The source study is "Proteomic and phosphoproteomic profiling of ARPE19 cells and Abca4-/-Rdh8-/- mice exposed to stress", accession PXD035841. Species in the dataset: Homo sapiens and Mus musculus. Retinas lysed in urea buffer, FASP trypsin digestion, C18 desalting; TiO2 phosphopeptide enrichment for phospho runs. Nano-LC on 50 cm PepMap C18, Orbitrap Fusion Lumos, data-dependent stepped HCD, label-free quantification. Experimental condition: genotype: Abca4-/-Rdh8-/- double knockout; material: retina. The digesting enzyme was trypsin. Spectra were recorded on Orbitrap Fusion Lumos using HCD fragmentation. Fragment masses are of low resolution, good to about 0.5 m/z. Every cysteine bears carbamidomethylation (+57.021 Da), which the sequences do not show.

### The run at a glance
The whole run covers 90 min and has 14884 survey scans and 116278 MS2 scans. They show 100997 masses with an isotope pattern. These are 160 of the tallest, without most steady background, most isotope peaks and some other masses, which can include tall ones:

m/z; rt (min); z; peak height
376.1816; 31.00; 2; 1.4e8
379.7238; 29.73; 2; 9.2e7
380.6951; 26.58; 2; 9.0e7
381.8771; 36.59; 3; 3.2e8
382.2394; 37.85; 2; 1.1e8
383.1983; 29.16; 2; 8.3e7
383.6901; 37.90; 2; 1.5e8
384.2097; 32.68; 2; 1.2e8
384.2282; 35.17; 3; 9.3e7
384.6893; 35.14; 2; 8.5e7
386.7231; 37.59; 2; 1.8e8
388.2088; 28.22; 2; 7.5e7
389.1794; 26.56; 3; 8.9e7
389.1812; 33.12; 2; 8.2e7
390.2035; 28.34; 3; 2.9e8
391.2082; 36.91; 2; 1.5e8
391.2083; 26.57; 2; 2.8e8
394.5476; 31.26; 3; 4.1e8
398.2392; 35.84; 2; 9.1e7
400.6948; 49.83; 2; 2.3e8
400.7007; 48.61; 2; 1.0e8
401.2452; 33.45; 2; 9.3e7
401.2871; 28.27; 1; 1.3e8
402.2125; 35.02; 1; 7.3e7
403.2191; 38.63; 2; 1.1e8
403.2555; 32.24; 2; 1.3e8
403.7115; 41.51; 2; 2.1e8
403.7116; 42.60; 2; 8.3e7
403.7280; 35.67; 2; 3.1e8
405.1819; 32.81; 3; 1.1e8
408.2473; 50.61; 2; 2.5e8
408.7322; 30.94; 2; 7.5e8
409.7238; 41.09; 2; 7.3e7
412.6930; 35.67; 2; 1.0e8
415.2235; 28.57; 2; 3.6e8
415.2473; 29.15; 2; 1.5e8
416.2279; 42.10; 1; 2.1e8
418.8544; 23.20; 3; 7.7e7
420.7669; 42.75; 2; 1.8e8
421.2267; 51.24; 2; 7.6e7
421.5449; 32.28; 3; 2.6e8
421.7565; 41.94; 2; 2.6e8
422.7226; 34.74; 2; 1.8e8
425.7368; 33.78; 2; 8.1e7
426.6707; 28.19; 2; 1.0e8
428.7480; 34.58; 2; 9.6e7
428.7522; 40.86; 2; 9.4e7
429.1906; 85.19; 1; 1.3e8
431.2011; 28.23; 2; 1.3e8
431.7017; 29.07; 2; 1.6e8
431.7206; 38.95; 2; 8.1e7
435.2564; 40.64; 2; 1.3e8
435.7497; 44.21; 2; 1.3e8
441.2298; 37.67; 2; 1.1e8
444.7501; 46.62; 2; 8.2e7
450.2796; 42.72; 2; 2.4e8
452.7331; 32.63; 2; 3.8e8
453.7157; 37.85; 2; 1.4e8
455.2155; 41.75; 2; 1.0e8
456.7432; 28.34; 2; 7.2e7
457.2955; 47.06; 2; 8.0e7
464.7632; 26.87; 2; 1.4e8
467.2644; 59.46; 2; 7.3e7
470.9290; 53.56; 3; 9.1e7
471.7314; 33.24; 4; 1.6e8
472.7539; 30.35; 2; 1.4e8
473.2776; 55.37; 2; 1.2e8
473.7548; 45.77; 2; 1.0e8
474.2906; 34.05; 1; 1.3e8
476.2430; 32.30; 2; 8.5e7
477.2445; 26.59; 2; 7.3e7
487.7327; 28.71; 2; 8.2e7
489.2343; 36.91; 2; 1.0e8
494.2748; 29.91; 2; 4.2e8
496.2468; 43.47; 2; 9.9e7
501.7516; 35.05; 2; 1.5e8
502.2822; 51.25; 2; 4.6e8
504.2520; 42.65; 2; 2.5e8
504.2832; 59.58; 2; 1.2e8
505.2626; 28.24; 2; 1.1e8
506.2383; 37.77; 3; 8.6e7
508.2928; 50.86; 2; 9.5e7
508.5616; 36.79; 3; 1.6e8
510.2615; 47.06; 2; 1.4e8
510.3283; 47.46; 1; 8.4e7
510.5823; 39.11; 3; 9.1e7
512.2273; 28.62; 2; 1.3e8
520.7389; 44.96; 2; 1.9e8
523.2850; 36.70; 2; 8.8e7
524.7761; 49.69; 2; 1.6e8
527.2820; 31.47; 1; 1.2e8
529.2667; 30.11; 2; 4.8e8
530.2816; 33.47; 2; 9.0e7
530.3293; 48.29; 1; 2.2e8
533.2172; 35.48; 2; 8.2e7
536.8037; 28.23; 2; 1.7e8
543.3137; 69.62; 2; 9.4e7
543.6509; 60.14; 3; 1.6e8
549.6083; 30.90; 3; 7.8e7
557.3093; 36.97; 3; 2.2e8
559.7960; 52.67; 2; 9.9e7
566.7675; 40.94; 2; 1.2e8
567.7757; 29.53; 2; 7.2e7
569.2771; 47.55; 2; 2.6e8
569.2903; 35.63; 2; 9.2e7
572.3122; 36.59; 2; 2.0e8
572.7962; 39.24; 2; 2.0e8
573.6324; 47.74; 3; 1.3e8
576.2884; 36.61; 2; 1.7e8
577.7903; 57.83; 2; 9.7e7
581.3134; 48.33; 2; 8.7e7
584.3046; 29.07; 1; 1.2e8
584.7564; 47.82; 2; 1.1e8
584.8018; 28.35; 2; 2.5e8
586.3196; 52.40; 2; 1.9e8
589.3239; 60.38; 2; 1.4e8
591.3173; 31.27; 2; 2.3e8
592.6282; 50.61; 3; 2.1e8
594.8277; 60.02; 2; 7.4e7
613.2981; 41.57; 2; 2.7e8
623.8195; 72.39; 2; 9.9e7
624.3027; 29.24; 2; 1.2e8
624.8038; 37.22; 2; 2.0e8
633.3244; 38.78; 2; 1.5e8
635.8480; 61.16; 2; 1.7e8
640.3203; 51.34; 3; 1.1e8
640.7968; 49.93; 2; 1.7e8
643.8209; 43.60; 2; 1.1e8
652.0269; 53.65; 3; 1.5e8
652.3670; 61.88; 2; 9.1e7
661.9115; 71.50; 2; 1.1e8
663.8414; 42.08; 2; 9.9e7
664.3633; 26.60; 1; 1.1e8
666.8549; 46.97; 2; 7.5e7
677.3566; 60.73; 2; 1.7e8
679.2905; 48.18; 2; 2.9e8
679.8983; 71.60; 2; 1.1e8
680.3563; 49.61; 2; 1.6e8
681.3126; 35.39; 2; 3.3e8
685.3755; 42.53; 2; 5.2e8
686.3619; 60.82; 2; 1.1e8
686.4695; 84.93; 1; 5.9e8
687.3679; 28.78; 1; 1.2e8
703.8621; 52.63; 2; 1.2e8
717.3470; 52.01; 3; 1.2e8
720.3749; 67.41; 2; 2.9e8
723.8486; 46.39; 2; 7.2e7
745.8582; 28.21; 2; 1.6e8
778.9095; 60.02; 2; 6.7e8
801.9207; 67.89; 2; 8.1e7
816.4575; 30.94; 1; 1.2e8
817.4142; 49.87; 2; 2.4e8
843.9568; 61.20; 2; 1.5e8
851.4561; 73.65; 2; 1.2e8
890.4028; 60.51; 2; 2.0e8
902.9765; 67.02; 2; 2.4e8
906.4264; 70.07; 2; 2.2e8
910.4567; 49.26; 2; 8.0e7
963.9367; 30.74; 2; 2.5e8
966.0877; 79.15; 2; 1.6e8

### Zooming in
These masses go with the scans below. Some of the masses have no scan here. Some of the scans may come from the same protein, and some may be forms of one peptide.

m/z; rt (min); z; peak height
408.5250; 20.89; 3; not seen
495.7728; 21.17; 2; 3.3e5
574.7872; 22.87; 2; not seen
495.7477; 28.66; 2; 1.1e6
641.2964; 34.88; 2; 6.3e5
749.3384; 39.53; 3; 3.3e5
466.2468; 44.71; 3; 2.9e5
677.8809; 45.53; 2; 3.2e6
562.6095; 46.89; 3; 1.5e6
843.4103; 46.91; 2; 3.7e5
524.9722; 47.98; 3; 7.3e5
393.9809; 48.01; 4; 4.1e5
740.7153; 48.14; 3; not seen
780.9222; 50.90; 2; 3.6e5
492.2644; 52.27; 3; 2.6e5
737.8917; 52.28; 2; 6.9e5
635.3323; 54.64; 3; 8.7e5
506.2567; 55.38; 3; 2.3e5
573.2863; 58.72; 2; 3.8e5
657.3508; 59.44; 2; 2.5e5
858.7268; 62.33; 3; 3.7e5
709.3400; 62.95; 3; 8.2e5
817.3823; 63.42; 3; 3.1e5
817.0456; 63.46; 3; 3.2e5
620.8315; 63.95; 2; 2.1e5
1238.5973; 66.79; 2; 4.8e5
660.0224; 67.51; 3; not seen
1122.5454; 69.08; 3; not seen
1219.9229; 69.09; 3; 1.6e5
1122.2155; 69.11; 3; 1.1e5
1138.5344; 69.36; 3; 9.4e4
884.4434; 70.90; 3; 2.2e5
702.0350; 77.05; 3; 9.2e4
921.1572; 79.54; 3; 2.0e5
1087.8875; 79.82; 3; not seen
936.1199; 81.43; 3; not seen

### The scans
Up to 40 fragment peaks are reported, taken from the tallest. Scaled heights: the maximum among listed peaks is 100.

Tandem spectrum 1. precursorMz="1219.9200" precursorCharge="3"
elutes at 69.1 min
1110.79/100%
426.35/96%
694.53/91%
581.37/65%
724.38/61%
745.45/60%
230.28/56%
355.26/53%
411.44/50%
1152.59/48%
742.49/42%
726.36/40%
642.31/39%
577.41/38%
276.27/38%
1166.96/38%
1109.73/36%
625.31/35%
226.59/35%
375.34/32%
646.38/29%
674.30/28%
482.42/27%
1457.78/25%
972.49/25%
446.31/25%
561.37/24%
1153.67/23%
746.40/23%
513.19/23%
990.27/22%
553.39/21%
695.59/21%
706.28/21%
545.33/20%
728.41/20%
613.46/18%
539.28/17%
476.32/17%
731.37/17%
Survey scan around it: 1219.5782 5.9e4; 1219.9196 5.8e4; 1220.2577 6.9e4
Candidate sequences:
1) FQVAVEAPPTDAVLPQEAPADTQEPEPTDTTTYK with an M+1 precursor (uncertain, 50%)
2) FQVAVEAPPTDAVLPQEAPADTQ[Deamidated]EPEPTDTTTYK (outside chance, 20%)
3) FQVAVEAPPTDAVLPQ[Deamidated]EAPADTQEPEPTDTTTYK (outside chance, 15%)
Fragment ions under the best match: 411.44 y3, 613.46 y5, 728.41 y6, 1152.59 y10, 1166.96 y21++, 276.27 b2, 375.34 b3, 446.31 b4, 545.33 b5, 674.30 b6, 745.45 b7, 646.38 a6, 972.49 b19-H2O++ or b19-NH3++, 746.40 b7 iso1, 1153.67 y10 iso1

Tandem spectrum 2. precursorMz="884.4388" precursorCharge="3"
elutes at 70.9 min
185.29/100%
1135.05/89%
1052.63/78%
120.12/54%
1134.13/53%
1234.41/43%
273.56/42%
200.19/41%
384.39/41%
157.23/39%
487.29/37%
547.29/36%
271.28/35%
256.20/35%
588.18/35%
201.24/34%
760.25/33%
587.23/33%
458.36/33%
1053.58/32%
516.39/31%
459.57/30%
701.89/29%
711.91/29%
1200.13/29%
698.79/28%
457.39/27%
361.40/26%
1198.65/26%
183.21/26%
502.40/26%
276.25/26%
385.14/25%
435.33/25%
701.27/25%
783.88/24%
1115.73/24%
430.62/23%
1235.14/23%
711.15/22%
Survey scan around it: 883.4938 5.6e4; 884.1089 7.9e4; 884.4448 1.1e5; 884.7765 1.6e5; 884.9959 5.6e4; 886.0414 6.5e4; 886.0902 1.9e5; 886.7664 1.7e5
Candidate sequences:
1) LAAQ[Deamidated]YGALVFVDECHATGFLGPTGR (favoured, 70%)
2) LAAQYGALVFVDECHATGFLGPTGR with an M+1 precursor (outside chance, 15%)
Either deamidation, or the instrument picked a heavier isotope.
Fragment ions under the best match: 487.29 y5, 701.89 y13++, 1052.63 y20++, 1134.13 y21++, 1198.65 y22++, 1234.41 y23++, 185.29 b2, 256.20 b3, 587.23 b6-H2O, 157.23 a2 or y1-H2O, 120.12 imm(F)

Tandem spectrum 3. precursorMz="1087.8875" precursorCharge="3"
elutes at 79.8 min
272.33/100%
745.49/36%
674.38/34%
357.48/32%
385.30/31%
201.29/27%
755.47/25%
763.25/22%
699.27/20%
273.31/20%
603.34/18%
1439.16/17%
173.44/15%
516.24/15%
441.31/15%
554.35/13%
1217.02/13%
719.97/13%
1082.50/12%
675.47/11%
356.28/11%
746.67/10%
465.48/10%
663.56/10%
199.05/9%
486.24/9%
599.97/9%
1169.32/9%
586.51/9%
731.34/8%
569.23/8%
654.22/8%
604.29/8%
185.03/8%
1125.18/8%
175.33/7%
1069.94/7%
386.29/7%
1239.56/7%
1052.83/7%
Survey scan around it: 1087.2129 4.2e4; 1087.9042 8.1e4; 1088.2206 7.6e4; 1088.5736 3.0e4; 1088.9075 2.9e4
Candidate sequences:
1) TVAIPSGESQIN[Deamidated]QIALNPTGTFLYAASGNAVR (outside chance, 10%)
2) TVAIPSGESQ[Deamidated]INQIALNPTGTFLYAASGNAVR (outside chance, 10%)
3) TVAIPSGESQINQIALN[Deamidated]PTGTFLYAASGNAVR (outside chance, 10%)
Localization is not certain.
Fragment ions under the best match: 175.33 y1, 173.44 y3++, 516.24 y5, 603.34 y6, 674.38 y7, 745.49 y8, 763.25 y15++, 1439.16 y28++, 201.29 b2, 272.33 b3, 385.30 b4, 569.23 b6, 755.47 b8, 599.97 b12++, 441.31 y4-H2O, 386.29 b4 iso1, 604.29 y6 iso1, 675.47 y7 iso1, 746.67 y8 iso1

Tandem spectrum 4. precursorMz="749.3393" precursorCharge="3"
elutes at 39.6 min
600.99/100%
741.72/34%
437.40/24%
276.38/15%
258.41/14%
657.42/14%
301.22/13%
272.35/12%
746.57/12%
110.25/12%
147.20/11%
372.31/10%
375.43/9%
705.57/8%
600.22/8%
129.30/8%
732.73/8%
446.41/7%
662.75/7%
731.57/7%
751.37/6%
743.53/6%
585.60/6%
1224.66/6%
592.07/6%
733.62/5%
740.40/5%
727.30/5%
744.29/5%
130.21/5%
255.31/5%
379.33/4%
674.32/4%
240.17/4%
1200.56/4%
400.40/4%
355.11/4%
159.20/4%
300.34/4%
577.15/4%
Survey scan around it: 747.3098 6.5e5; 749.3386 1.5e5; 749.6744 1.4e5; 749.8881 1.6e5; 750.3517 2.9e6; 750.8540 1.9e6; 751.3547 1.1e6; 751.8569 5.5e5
Candidate sequences:
1) N[Deamidated]GQVCFSTQDHKPCNPVEK (uncertain, 55%)
Fragment ions: 147.20 y1, 276.38 y2, 375.43 y3, 746.57 y6, 727.30 y12++, 301.22 b3, 400.40 b4, 129.30 y1-H2O, 258.41 y2-H2O, 372.31 a4, 743.53 precursor-H2O+++, 110.25 imm(H)

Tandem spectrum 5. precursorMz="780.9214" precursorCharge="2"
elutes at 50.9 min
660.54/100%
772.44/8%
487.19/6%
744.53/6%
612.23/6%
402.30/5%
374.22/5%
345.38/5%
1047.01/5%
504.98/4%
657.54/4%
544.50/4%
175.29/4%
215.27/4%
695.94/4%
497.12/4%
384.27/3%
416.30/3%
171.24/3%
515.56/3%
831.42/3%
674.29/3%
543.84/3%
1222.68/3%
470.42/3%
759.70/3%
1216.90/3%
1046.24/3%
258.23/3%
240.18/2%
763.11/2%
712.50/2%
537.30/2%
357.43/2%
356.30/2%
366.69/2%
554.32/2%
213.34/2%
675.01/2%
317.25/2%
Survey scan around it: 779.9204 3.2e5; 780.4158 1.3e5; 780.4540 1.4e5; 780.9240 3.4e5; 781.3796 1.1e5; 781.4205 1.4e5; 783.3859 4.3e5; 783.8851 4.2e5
Candidate sequences:
1) LGSSGLGSASSIQAAVR (secure, 99%)
Fragment ions: 175.29 y1, 416.30 y4, 657.54 y6, 744.53 y7, 171.24 b2, 258.23 b3, 402.30 b5, 515.56 b6, 240.18 b3-H2O, 384.27 b5-H2O, 554.32 b7-H2O, 712.50 b9-H2O, 317.25 a4, 374.22 a5

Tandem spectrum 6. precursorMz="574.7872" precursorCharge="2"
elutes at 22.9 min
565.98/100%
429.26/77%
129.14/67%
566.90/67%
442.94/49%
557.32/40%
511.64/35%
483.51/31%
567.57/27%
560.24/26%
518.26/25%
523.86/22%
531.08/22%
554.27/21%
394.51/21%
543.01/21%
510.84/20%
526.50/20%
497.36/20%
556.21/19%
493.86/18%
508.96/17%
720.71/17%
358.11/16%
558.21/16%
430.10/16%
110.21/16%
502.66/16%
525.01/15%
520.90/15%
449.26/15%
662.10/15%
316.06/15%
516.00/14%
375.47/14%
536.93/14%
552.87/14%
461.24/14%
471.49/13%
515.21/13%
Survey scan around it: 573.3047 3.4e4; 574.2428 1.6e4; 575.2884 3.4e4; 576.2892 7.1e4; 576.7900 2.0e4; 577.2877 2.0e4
Candidate sequences:
1) KYHNTICGR (probable, 85%)
Fragment ions: 510.84 y8++, 429.26 b3, 565.98 precursor-H2O++, 110.21 imm(H), 430.10 b3 iso1

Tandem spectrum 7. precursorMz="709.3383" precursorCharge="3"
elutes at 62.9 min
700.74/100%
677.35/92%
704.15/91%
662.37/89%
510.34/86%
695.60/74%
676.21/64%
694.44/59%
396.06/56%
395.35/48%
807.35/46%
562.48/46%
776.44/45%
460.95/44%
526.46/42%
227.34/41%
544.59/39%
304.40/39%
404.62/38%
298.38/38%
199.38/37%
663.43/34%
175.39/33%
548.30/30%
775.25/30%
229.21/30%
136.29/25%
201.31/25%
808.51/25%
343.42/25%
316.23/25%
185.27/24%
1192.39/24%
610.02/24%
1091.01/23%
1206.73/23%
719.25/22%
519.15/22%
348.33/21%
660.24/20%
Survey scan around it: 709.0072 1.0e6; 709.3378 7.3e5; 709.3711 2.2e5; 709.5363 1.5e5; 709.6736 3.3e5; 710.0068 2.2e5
Candidate sequences:
1) HAVSDPSILDSLDLN[Deamidated]EDER (uncertain, 50%)
2) HAVSDPSILDSLDLNEDER with an M+1 precursor (outside chance, 20%)
Either deamidation, or the instrument picked a heavier isotope.
Fragment ions under the best match: 175.39 y1, 548.30 y4, 776.44 y6, 1206.73 y10, 660.24 y11++, 395.35 b4, 510.34 b5, 694.44 b7, 404.62 b8++, 460.95 b9++, 676.21 b13++, 304.40 y2 or b6++

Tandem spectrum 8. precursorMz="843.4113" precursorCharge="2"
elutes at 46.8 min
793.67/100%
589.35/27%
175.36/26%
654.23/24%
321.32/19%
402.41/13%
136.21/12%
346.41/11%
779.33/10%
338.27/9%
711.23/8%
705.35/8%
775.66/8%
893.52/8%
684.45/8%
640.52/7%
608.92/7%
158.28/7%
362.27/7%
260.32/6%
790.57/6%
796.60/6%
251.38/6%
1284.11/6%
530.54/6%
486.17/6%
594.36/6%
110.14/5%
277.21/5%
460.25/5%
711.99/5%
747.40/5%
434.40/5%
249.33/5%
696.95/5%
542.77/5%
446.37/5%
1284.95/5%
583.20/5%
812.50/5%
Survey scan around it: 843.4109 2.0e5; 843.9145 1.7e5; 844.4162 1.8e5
Candidate sequences:
1) YSEELRDPSSALYR (secure, 99%)
Fragment ions: 175.36 y1, 338.27 y2, 793.67 y7, 589.35 y10++, 654.23 y11++, 251.38 b2, 893.52 b7, 158.28 y1-NH3, 321.32 y2-NH3, 434.40 y3-NH3, 775.66 y7-H2O, 362.27 b3-H2O, 594.36 a5

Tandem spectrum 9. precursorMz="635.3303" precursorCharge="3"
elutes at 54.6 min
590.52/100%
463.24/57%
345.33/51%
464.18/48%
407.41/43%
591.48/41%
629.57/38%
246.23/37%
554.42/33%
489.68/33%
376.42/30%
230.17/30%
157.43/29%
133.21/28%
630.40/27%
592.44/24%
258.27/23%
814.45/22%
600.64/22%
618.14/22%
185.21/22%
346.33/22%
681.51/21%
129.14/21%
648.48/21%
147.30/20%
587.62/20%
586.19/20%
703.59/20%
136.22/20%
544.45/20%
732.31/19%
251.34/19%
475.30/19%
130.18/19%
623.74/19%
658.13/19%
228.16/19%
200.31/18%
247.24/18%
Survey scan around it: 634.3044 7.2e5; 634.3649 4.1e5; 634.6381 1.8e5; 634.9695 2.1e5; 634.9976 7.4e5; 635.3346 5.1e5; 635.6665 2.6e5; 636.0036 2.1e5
Candidate sequences:
1) AIYHTLNLCNIDVTQK with an M+1 precursor (favoured, 65%)
2) AIYHTLN[Deamidated]LCNIDVTQK (outside chance, 20%)
Either deamidation, or the instrument picked a heavier isotope.
Fragment ions under the best match: 147.30 y1, 376.42 y3, 475.30 y4, 590.52 y5, 703.59 y6, 489.68 y8++, 185.21 b2, 407.41 b7++, 258.27 y2-NH3, 681.51 b6-H2O, 648.48 b11-H2O++, 157.43 a2, 136.22 imm(Y), 591.48 y5 iso1

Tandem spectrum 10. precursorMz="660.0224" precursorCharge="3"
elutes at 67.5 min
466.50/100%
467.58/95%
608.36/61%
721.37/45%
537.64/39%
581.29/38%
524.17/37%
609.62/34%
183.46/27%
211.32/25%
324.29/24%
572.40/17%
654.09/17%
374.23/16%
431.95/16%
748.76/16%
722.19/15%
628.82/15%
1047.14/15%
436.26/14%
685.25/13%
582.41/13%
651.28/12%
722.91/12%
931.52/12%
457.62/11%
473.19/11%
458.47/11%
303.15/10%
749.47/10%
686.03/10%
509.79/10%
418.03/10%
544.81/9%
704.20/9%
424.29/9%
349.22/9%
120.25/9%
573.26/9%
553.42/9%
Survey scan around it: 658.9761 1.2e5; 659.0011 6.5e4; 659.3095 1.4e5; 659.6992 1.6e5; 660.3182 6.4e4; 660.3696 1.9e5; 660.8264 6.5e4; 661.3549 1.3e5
Candidate sequences:
1) SQ[Deamidated]DHIPLAALPLLATSSSR (uncertain, 50%)
2) SQDHIPLAALPLLATSSSR with an M+1 precursor (outside chance, 35%)
Either deamidation, or the instrument picked a heavier isotope.
Fragment ions under the best match: 349.22 y3, 436.26 y4, 608.36 y6, 721.37 y7, 418.03 y8++, 931.52 y9, 466.50 y9++, 524.17 b10++, 654.09 precursor-H2O+++, 722.19 y7 iso1

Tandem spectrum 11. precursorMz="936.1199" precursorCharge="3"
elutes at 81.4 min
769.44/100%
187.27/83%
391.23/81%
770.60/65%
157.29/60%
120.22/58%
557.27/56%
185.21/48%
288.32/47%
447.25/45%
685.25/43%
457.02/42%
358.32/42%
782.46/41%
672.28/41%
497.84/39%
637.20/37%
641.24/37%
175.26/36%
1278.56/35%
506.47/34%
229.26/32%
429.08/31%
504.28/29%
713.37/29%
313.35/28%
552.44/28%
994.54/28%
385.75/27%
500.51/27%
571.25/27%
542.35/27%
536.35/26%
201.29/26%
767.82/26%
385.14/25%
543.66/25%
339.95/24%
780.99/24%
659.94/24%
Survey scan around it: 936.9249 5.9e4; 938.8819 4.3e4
Candidate sequences:
1) DLEVLAEIASSPAGQTDDPGAPDGPDLR (probable, 90%)
Fragment ions: 175.26 y1, 288.32 y2, 500.51 y4, 557.27 y5, 672.28 y6, 769.44 y7, 994.54 y10, 497.84 y10++, 229.26 b2, 358.32 b3, 641.24 b6, 157.29 y1-H2O, 552.44 b5-H2O, 201.29 a2, 542.35 a5, 385.14 y7++ or y3-H2O, 770.60 y7 iso1

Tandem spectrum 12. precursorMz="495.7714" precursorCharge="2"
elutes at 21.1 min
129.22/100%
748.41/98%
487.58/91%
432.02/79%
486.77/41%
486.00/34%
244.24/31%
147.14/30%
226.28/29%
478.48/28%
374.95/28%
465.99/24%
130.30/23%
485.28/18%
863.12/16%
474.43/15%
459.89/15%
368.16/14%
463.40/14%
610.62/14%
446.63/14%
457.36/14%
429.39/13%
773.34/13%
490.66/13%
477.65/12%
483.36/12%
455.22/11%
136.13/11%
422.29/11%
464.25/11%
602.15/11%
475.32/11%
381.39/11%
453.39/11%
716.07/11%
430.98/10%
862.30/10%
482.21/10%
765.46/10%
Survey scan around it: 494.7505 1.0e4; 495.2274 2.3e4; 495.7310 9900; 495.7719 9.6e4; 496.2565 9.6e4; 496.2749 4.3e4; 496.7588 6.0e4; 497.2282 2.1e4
Candidate sequences:
1) KPQQQYAK (secure, 99%)
Fragment ions: 147.14 y1, 381.39 y3, 765.46 y6, 862.30 y7, 432.02 y7++, 226.28 b2, 482.21 b4, 773.34 b6, 129.22 y1-H2O, 748.41 y6-NH3, 486.77 precursor-H2O++, 136.13 imm(Y)

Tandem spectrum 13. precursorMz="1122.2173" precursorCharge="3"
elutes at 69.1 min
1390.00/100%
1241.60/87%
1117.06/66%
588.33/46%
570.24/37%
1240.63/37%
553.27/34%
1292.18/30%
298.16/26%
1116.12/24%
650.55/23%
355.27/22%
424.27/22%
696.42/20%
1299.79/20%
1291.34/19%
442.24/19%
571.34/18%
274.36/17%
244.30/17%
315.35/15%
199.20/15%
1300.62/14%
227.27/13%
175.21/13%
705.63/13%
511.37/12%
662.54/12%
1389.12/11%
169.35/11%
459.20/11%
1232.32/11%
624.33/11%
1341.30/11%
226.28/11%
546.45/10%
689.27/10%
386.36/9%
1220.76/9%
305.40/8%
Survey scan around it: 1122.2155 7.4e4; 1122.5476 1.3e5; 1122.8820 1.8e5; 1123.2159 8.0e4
Candidate sequences:
1) QDAGSEPVTPASLAALQSDVQPVGHDYVEEVR (probable, 90%)
Fragment ions: 175.21 y1, 274.36 y2, 1299.79 y11, 650.55 y11++, 1240.63 y23++, 1291.34 y24++, 244.30 b2, 315.35 b3, 459.20 b5, 588.33 b6, 386.36 y3-NH3, 226.28 b2-H2O, 227.27 b2-NH3, 298.16 b3-NH3, 355.27 b4-NH3, 442.24 b5-NH3, 1300.62 y11 iso1

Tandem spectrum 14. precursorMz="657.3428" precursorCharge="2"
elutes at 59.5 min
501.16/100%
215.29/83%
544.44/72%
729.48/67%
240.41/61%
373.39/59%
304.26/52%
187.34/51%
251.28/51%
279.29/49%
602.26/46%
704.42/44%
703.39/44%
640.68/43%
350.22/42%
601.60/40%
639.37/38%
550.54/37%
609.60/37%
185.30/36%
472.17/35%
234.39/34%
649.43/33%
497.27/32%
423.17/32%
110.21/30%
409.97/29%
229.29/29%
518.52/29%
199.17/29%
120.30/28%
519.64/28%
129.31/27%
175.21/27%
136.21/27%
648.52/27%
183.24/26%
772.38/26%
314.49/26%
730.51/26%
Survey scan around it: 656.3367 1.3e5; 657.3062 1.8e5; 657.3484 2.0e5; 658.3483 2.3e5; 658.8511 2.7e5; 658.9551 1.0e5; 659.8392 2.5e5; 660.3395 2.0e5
Candidate sequences:
1) GSLDPDPIWVSK (probable, 90%)
Fragment ions: 234.39 y2, 729.48 y6, 423.17 y7++, 373.39 b4, 129.31 y1-H2O, 648.52 precursor-H2O++, 730.51 y6 iso1

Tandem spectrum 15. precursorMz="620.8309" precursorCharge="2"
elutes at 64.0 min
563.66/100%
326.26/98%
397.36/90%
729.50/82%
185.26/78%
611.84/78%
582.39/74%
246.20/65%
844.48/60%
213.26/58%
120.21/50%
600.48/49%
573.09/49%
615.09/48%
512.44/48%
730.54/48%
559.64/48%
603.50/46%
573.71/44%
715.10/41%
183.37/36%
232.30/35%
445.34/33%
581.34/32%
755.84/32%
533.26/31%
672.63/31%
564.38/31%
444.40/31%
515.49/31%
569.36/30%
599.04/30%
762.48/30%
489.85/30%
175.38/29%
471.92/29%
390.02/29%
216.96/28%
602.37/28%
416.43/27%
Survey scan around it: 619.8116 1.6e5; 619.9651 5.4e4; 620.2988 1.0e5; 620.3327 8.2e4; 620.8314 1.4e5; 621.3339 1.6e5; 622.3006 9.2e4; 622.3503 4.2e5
Candidate sequences:
1) DPLADGVEVLGR (secure, 99%)
Fragment ions: 175.38 y1, 232.30 y2, 444.40 y4, 573.71 y5, 672.63 y6, 729.50 y7, 844.48 y8, 563.66 y11++, 213.26 b2, 326.26 b3, 397.36 b4, 512.44 b5, 569.36 b6, 185.26 a2, 611.84 precursor-H2O++, 730.54 y7 iso1

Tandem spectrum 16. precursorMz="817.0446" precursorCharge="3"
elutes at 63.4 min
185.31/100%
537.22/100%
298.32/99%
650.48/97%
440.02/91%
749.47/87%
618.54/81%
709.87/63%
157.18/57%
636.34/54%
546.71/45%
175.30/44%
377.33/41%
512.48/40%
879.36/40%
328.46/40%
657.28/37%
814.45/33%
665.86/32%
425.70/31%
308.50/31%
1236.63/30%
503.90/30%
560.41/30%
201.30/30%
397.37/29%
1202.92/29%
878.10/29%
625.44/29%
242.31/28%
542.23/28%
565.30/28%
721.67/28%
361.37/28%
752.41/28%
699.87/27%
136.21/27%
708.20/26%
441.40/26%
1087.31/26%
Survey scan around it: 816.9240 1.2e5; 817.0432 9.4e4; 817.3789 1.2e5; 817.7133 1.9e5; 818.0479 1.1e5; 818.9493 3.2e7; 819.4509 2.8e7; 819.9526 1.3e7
Candidate sequences:
1) GLHGLSALEQLQDGGCYLCSDR (secure, 99%)
Fragment ions: 175.30 y1, 377.33 y3, 537.22 y4, 650.48 y5, 1087.31 y9, 665.86 y11++, 308.50 b3, 565.30 b6, 636.34 b7, 749.47 b8, 440.02 b9++, 503.90 b10++, 560.41 b11++, 157.18 y1-H2O, 618.54 b7-H2O, 721.67 a8, 136.21 imm(Y)

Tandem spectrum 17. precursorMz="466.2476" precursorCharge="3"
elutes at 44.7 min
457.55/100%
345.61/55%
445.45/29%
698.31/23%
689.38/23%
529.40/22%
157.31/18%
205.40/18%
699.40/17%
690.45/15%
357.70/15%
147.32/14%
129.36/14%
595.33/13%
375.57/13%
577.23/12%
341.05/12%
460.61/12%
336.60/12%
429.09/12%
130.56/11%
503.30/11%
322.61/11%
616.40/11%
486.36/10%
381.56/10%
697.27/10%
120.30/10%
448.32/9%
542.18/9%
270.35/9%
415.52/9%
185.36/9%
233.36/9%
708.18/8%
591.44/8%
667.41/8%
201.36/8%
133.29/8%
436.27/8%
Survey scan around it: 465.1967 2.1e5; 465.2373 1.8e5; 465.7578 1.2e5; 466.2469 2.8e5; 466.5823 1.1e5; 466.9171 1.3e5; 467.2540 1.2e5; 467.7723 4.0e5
Candidate sequences:
1) VDHGVSLCALPTK (secure, 99%)
Fragment ions: 529.40 y5, 689.38 y6, 345.61 y6++, 445.45 y8++, 205.40 b4++, 595.33 b6, 436.27 y8-H2O++, 460.61 precursor-H2O+++

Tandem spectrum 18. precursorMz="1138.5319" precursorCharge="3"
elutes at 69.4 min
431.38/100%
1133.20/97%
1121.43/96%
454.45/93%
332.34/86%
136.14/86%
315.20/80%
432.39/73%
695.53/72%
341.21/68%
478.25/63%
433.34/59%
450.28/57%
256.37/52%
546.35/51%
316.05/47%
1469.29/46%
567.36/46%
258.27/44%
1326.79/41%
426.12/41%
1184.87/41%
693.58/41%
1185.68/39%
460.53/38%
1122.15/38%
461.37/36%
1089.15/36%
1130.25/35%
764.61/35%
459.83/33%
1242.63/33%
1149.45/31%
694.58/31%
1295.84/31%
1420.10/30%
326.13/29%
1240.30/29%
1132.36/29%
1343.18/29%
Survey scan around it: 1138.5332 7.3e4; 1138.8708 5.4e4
Candidate sequences:
1) QEGYPWGILKPGAQ[Deamidated]GLGSYDGGCQEAFDVGQK (uncertain, 45%)
2) Q[Deamidated]EGYPWGILKPGAQGLGSYDGGCQEAFDVGQK (outside chance, 15%)
3) QEGYPWGILKPGAQGLGSYDGGCQEAFDVGQK with an M+1 precursor (outside chance, 10%)
4) QEGYPWGILKPGAQGLGSYDGGCQ[Deamidated]EAFDVGQK (outside chance, 5%)
Fragment ions under the best match: 332.34 y3, 431.38 y4, 546.35 y5, 693.58 y6, 764.61 y7, 1295.84 y12, 1121.43 y22++, 1420.10 y27++, 258.27 b2, 315.20 b3, 478.25 b4, 1326.79 b12, 1132.36 precursor-H2O+++, 136.14 imm(Y)

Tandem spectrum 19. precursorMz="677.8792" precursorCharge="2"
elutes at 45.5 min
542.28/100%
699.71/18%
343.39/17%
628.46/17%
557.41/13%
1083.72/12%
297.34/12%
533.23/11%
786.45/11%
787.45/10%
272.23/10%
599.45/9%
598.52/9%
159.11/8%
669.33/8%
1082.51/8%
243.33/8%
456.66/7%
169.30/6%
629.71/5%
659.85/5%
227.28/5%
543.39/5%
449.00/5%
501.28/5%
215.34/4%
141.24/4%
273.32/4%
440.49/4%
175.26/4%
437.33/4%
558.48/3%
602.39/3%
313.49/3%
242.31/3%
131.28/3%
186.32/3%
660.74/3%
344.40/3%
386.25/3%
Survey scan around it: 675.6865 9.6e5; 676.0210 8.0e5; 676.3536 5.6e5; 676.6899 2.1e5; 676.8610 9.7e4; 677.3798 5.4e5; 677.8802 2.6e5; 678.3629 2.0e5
Candidate sequences:
1) SALPAQSAATLPAR with an M+1 precursor (probable, 90%)
2) LTGRGGGGTVVGAPR (outside chance, 5%)
The fragments do not clearly separate these candidates.
Fragment ions under the best match: 175.26 y1, 343.39 y3, 557.41 y5, 628.46 y6, 699.71 y7, 786.45 y8, 1082.51 y11, 542.28 y11++, 598.52 y12++, 159.11 b2, 272.23 b3, 440.49 b5, 141.24 b2-H2O, 131.28 a2, 558.48 y5 iso1

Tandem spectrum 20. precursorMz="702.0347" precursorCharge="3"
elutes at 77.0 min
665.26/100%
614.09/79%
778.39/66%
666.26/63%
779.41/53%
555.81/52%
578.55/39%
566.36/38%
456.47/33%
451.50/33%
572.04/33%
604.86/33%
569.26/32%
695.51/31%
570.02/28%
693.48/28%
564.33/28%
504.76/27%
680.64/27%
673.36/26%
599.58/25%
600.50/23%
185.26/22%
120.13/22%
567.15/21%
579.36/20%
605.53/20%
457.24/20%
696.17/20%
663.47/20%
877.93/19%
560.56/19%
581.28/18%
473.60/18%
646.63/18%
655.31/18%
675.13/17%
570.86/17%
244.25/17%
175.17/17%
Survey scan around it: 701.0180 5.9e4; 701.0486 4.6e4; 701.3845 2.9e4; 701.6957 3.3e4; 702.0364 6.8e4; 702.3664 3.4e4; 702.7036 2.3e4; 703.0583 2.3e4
Candidate sequences:
1) QSTTHLADGPFAVLVDYIR with an M+1 precursor (probable, 90%)
Fragment ions: 175.17 y1, 451.50 y3, 566.36 y4, 665.26 y5, 778.39 y6, 456.47 b9++, 504.76 b10++, 578.55 b11++, 614.09 b12++, 663.47 b13++, 569.26 b11-H2O++, 604.86 b12-H2O++, 120.13 imm(F)

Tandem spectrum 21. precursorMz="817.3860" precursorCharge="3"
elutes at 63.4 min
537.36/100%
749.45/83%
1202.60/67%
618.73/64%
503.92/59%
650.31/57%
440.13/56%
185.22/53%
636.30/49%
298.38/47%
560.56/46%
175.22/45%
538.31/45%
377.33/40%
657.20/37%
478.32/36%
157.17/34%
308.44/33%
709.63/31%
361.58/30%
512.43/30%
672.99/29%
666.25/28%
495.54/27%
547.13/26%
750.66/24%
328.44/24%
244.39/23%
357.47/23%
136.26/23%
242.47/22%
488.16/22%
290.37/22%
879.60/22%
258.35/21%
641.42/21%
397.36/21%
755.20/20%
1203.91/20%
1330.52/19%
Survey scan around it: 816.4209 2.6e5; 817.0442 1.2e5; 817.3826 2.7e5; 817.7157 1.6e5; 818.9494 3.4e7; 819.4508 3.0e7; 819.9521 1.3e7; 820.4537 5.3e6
Candidate sequences:
1) GLHGLSALEQLQDGGCYLCSDR with an M+1 precursor (secure, 98%)
Fragment ions: 175.22 y1, 290.37 y2, 377.33 y3, 537.36 y4, 650.31 y5, 1202.60 y10, 1330.52 y11, 666.25 y11++, 308.44 b3, 478.32 b5, 636.30 b7, 749.45 b8, 440.13 b9++, 503.92 b10++, 560.56 b11++, 157.17 y1-H2O, 672.99 b13-H2O++, 136.26 imm(Y), 538.31 y4 iso1

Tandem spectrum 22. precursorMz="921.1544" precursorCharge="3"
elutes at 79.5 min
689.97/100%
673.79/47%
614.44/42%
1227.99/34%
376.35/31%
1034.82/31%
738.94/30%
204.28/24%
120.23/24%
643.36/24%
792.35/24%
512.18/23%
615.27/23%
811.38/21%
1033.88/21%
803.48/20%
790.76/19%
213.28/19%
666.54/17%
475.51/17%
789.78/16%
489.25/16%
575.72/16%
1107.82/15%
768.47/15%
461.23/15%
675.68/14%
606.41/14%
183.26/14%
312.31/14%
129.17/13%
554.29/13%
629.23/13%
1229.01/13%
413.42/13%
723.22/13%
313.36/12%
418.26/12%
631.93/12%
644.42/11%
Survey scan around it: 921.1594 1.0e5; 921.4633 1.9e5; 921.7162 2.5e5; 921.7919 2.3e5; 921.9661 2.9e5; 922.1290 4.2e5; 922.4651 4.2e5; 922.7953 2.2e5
Candidate sequences:
1) KGRPGPPGVPGMPGPIGWPGPEGPRGEK (uncertain, 60%)
Fragment ions: 489.25 y4, 643.36 y6, 738.94 y14++, 631.93 b20+++, 129.17 y1-H2O, 512.18 y15+++ or y10++, 644.42 y6 iso1

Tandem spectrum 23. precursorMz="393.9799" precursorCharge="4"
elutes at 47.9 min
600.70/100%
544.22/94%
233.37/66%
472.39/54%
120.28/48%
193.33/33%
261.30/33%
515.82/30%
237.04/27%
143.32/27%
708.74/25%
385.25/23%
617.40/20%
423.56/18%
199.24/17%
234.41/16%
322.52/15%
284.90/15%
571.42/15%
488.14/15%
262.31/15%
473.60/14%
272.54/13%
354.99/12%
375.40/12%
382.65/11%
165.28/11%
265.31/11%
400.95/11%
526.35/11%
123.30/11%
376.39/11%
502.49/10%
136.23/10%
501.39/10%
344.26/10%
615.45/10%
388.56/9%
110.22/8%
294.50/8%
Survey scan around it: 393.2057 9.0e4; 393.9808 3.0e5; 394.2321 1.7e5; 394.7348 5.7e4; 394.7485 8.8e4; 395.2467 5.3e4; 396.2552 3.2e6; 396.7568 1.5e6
Candidate sequences:
1) IFILGPSHHVPLSR (secure, 99%)
Fragment ions: 262.31 y2, 375.40 y3, 472.39 y4, 571.42 y5, 354.99 y6++, 423.56 y7++, 544.22 y10++, 600.70 y11++, 261.30 b2, 233.37 a2, 110.22 imm(H), 120.28 imm(F)

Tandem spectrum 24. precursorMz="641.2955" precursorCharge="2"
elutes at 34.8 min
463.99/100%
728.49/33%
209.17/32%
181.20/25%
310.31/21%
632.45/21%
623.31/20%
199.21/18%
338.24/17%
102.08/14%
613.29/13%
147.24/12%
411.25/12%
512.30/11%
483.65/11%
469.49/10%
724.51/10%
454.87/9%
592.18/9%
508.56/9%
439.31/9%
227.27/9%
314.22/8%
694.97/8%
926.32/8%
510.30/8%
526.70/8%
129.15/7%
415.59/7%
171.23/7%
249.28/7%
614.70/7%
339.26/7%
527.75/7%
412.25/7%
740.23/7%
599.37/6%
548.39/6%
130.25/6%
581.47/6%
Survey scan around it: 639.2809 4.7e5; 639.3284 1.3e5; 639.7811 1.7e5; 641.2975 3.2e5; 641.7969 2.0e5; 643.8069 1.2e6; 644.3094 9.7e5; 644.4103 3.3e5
Candidate sequences:
1) EPEPTDTTTYK (secure, 99%)
Fragment ions: 147.24 y1, 310.31 y2, 411.25 y3, 512.30 y4, 613.29 y5, 728.49 y6, 415.59 y7++, 926.32 y8, 463.99 y8++, 227.27 b2, 129.15 y1-H2O, 454.87 y8-H2O++, 209.17 b2-H2O, 338.24 b3-H2O, 102.08 a1, 199.21 a2, 632.45 precursor-H2O++

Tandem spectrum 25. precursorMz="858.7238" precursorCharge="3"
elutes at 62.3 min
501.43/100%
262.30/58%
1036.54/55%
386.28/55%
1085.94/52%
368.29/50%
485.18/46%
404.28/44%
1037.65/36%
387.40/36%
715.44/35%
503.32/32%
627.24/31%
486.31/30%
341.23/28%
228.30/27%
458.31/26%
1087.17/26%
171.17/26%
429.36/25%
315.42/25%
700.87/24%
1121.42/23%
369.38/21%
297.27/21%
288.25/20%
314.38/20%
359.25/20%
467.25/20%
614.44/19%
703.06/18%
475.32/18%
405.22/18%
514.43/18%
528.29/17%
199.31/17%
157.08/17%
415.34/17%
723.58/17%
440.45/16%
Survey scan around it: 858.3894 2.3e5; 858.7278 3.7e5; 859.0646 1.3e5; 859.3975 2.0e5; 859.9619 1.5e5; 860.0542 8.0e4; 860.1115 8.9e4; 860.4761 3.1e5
Candidate sequences:
1) SGSTAVGVMVSPTHMYFIN[Deamidated]CGDSR (favoured, 65%)
Fragment ions: 262.30 y2, 700.87 y11++, 501.43 y12+++, 1036.54 y18++, 1085.94 y19++, 1121.42 y20++, 404.28 b5, 503.32 b6, 157.08 y1-H2O, 359.25 y3-H2O, 386.28 b5-H2O, 475.32 a6, 485.18 y8++ or b6-H2O

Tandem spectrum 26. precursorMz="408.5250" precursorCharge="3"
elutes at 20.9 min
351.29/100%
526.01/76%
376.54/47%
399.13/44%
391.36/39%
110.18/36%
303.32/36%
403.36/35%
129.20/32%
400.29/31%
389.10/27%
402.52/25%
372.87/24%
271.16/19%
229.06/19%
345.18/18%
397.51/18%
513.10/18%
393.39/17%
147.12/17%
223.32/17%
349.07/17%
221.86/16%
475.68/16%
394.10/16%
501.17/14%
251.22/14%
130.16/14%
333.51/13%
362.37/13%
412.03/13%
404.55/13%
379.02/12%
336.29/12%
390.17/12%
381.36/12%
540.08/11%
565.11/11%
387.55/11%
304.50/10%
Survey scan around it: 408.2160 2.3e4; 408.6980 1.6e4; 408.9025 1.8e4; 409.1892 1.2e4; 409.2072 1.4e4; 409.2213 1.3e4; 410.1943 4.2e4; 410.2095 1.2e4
Candidate sequences:
1) CTHHEGLNQK (secure, 98%)
Fragment ions: 147.12 y1, 389.10 y3, 399.13 b3, 333.51 b5++, 110.18 imm(H)

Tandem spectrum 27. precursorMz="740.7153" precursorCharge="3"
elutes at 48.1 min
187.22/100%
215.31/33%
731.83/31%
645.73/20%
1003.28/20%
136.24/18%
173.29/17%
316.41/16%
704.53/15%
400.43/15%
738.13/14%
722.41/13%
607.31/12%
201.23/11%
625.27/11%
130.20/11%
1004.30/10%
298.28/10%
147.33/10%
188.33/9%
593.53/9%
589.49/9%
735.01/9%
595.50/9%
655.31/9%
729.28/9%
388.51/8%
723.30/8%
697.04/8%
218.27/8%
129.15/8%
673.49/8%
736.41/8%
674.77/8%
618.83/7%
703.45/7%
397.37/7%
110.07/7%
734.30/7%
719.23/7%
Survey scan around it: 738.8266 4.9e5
Candidate sequences:
1) TITVSQDEGVRPSTTMQGLAK with an M+1 precursor (probable, 85%)
Fragment ions: 147.33 y1, 218.27 y2, 110.07 y2++, 388.51 y4, 595.50 y11++, 673.49 y13++, 738.13 y14++, 1003.28 y19++, 215.31 b2, 316.41 b3, 736.41 b14++, 129.15 y1-H2O, 130.20 y1-NH3, 201.23 y2-NH3, 729.28 y14-H2O++, 298.28 b3-H2O, 187.22 a2

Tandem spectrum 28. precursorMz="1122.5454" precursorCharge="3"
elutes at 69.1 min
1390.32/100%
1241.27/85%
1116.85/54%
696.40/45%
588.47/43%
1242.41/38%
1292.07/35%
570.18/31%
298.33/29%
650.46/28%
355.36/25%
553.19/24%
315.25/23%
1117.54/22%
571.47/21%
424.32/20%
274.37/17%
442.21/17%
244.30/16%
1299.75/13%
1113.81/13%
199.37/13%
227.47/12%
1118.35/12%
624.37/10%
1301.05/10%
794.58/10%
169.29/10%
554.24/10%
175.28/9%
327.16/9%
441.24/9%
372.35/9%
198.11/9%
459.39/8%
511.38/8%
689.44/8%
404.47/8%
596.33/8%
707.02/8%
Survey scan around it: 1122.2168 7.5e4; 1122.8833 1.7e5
Candidate sequences:
1) QDAGSEPVTPASLAALQSDVQ[Deamidated]PVGHDYVEEVR (uncertain, 45%)
2) QDAGSEPVTPASLAALQ[Deamidated]SDVQPVGHDYVEEVR (outside chance, 35%)
Localization is not certain.
Fragment ions under the best match: 175.28 y1, 274.37 y2, 794.58 y6, 1299.75 y11, 650.46 y11++, 1113.81 y20++, 1241.27 y23++, 1292.07 y24++, 244.30 b2, 315.25 b3, 372.35 b4, 459.39 b5, 588.47 b6, 298.33 b3-NH3, 355.36 b4-NH3, 441.24 b5-H2O, 1116.85 precursor-H2O+++

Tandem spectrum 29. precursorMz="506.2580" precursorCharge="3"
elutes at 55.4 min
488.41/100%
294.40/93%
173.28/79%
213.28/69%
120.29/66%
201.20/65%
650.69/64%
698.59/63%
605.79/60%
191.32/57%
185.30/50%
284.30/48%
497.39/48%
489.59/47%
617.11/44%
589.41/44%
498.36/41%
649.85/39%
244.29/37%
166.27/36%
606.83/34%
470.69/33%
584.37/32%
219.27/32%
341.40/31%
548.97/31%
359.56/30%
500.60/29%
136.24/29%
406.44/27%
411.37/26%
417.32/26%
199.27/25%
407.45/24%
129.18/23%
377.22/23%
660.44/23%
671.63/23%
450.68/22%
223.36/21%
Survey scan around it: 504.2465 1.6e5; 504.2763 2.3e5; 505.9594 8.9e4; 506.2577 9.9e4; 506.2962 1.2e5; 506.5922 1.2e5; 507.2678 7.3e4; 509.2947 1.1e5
Candidate sequences:
1) AFMAHLADATAELR (secure, 99%)
Fragment ions: 417.32 y3, 488.41 y4, 589.41 y5, 660.44 y6, 548.97 y10++, 584.37 y11++, 649.85 y12++, 219.27 b2, 191.32 a2, 671.63 b6 or b13++, 500.60 precursor-H2O+++, 120.29 imm(F)

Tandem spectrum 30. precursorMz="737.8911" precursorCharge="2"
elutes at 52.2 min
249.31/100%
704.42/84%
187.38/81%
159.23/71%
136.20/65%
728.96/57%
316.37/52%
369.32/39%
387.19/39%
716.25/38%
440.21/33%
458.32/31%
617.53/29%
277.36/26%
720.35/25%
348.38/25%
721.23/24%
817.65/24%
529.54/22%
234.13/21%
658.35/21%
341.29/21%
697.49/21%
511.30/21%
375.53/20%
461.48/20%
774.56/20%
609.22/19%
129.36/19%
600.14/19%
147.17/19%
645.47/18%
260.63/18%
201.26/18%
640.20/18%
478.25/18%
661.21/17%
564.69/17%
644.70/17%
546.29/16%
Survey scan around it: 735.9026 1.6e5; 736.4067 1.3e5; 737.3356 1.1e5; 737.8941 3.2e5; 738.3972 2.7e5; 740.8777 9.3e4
Candidate sequences:
1) SVEAAAELSAK[Carbamyl]DLK (probable, 90%)
Fragment ions: 147.17 y1, 375.53 y3, 546.29 y4, 617.53 y5, 704.42 y6, 817.65 y7, 187.38 b2, 316.37 b3, 387.19 b4, 458.32 b5, 658.35 b7, 129.36 y1-H2O, 369.32 b4-H2O, 511.30 b6-H2O, 159.23 a2, 529.54 b6 or y4-NH3, 728.96 precursor-H2O++

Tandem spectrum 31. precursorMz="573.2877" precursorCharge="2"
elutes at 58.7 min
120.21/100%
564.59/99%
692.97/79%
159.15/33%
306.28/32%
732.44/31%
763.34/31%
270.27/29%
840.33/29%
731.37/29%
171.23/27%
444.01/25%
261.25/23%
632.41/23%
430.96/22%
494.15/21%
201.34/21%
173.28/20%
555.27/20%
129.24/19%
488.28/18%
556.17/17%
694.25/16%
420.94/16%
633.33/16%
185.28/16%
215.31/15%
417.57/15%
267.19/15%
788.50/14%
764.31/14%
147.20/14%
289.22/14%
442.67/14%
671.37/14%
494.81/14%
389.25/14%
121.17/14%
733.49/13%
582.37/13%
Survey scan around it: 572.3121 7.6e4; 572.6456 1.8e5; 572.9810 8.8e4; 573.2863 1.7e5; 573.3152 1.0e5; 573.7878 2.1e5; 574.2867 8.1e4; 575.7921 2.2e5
Candidate sequences:
1) TGFFEFQAAK (probable, 90%)
Fragment ions: 147.20 y1, 289.22 y3, 420.94 y7++, 159.15 b2, 306.28 b3, 582.37 b5, 129.24 y1-H2O, 840.33 y7 or b7-NH3, 564.59 precursor-H2O++, 120.21 imm(F)

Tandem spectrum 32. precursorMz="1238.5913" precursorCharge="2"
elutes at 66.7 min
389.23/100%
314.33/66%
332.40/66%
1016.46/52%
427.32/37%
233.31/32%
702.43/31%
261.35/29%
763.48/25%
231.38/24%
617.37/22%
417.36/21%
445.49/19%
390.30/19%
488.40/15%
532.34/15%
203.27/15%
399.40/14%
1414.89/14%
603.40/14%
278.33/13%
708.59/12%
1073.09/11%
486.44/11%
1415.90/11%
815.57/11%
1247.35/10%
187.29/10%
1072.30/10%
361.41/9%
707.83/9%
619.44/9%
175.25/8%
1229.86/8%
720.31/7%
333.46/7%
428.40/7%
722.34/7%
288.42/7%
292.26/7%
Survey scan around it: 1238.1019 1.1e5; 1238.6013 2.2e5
Candidate sequences:
1) VMTIPYQPMPASSPVICAGGQDR with an M+1 precursor (uncertain, 40%)
2) VMTIPYQ[Deamidated]PMPASSPVICAGGQDR (outside chance, 35%)
Either deamidation, or the instrument picked a heavier isotope.
Fragment ions under the best match: 175.25 y1, 532.34 y5, 603.40 y6, 763.48 y7, 1414.89 y14, 1016.46 y19++, 231.38 b2, 332.40 b3, 445.49 b4, 314.33 b3-H2O, 427.32 b4-H2O, 815.57 b7-H2O, 203.27 a2, 417.36 a4, 1415.90 y14 iso1

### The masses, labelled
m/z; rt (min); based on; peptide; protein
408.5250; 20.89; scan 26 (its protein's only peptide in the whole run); CTHHEGLNQK; Asphd2 (rests on one peptide)
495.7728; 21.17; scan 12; KPQQQYAK; Tmx1
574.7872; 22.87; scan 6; KYHNTICGR; Memo1
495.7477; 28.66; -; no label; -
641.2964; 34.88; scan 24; EPEPTDTTTYK; Ndufv3
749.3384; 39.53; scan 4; N[Deamidated]GQVCFSTQDHKPCNPVEK (uncertain); Ppm1b, if the peptide is right
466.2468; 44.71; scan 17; VDHGVSLCALPTK; Rp1l1
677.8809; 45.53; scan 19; SALPAQSAATLPAR with an M+1 precursor; Sptbn1
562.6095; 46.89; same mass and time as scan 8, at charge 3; YSEELRDPSSALYR; Impg2
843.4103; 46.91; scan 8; YSEELRDPSSALYR; Impg2
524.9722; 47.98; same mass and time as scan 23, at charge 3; IFILGPSHHVPLSR; Memo1
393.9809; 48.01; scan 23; IFILGPSHHVPLSR; Memo1
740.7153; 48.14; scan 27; TITVSQDEGVRPSTTMQGLAK with an M+1 precursor; Acaa1a (or a close relative)
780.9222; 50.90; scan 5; LGSSGLGSASSIQAAVR; Huwe1
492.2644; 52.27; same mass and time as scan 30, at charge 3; SVEAAAELSAK[Carbamyl]DLK; Ptms
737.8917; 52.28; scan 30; SVEAAAELSAK[Carbamyl]DLK; Ptms
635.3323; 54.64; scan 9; AIYHTLNLCNIDVTQK with an M+1 precursor (uncertain); Atp6v0a1
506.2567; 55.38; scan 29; AFMAHLADATAELR; Rp1l1
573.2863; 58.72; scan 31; TGFFEFQAAK; Lars1
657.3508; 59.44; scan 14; GSLDPDPIWVSK; Rp1l1
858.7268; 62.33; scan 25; SGSTAVGVMVSPTHMYFIN[Deamidated]CGDSR (uncertain); Ppm1b, if the peptide is right
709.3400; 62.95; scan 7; HAVSDPSILDSLDLN[Deamidated]EDER (only a guess); Eif2s1, if the peptide is right
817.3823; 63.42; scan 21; GLHGLSALEQLQDGGCYLCSDR with an M+1 precursor; Rp1l1
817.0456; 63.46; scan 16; GLHGLSALEQLQDGGCYLCSDR; Rp1l1
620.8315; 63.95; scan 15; DPLADGVEVLGR; Pitpnm1
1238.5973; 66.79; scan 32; VMTIPYQPMPASSPVICAGGQDR with an M+1 precursor (only a guess); Pcbp1, if the peptide is right
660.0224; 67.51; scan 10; SQ[Deamidated]DHIPLAALPLLATSSSR (uncertain); Pitpnm1
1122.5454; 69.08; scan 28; QDAGSEPVTPASLAALQSDVQ[Deamidated]PVGHDYVEEVR (only a guess); Zfr, if the peptide is right
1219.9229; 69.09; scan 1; FQVAVEAPPTDAVLPQEAPADTQEPEPTDTTTYK with an M+1 precursor (modification uncertain); Ndufv3
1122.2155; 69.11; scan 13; QDAGSEPVTPASLAALQSDVQPVGHDYVEEVR; Zfr
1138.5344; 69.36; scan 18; QEGYPWGILKPGAQ[Deamidated]GLGSYDGGCQEAFDVGQK (only a guess); Rp1l1, if the peptide is right
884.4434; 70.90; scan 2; LAAQ[Deamidated]YGALVFVDECHATGFLGPTGR (uncertain); Gcat
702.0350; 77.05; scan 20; QSTTHLADGPFAVLVDYIR with an M+1 precursor; Huwe1
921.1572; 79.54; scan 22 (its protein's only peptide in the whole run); KGRPGPPGVPGMPGPIGWPGPEGPRGEK (uncertain); COLQ, if the peptide is right (rests on one peptide)
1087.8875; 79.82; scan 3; TVAIPSGESQIN[Deamidated]QIALNPTGTFLYAASGNAVR (only a guess); Kif21a, if the peptide is right
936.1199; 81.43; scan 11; DLEVLAEIASSPAGQTDDPGAPDGPDLR; Vac14

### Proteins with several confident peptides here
- Scans 1 and 24: 2 peptides of NADH dehydrogenase (Ubiquinone) flavoprotein 3 (Ndufv3, Q91WP8). These scans cover residues 400-433 of its 469 residues.
- Scans 5 and 20: 2 peptides of E3 ubiquitin-protein ligase HUWE1 (Huwe1, Q7TMY8). These scans cover residues 3751-3767 and 3975-3993 of its 4377 residues.
- Scans 6 and 23: 2 peptides of Protein MEMO1 (Memo1, Q91VH6). These scans cover residues 74-87 and 238-246 of its 297 residues.
- Scans 10 and 15: 2 peptides of Membrane-associated phosphatidylinositol transfer protein 1 (Pitpnm1, O35954). These scans cover residues 509-527 and 608-619 of its 1243 residues.
- Scans 14, 16, 17, 21 and 29: 4 peptides of Retinitis pigmentosa 1-like 1 protein (Rp1l1, Q8CGM2). These scans cover residues 94-115, 1034-1046, 1388-1399 and 1407-1420 of its 1859 residues. Scan 18 may belong here too.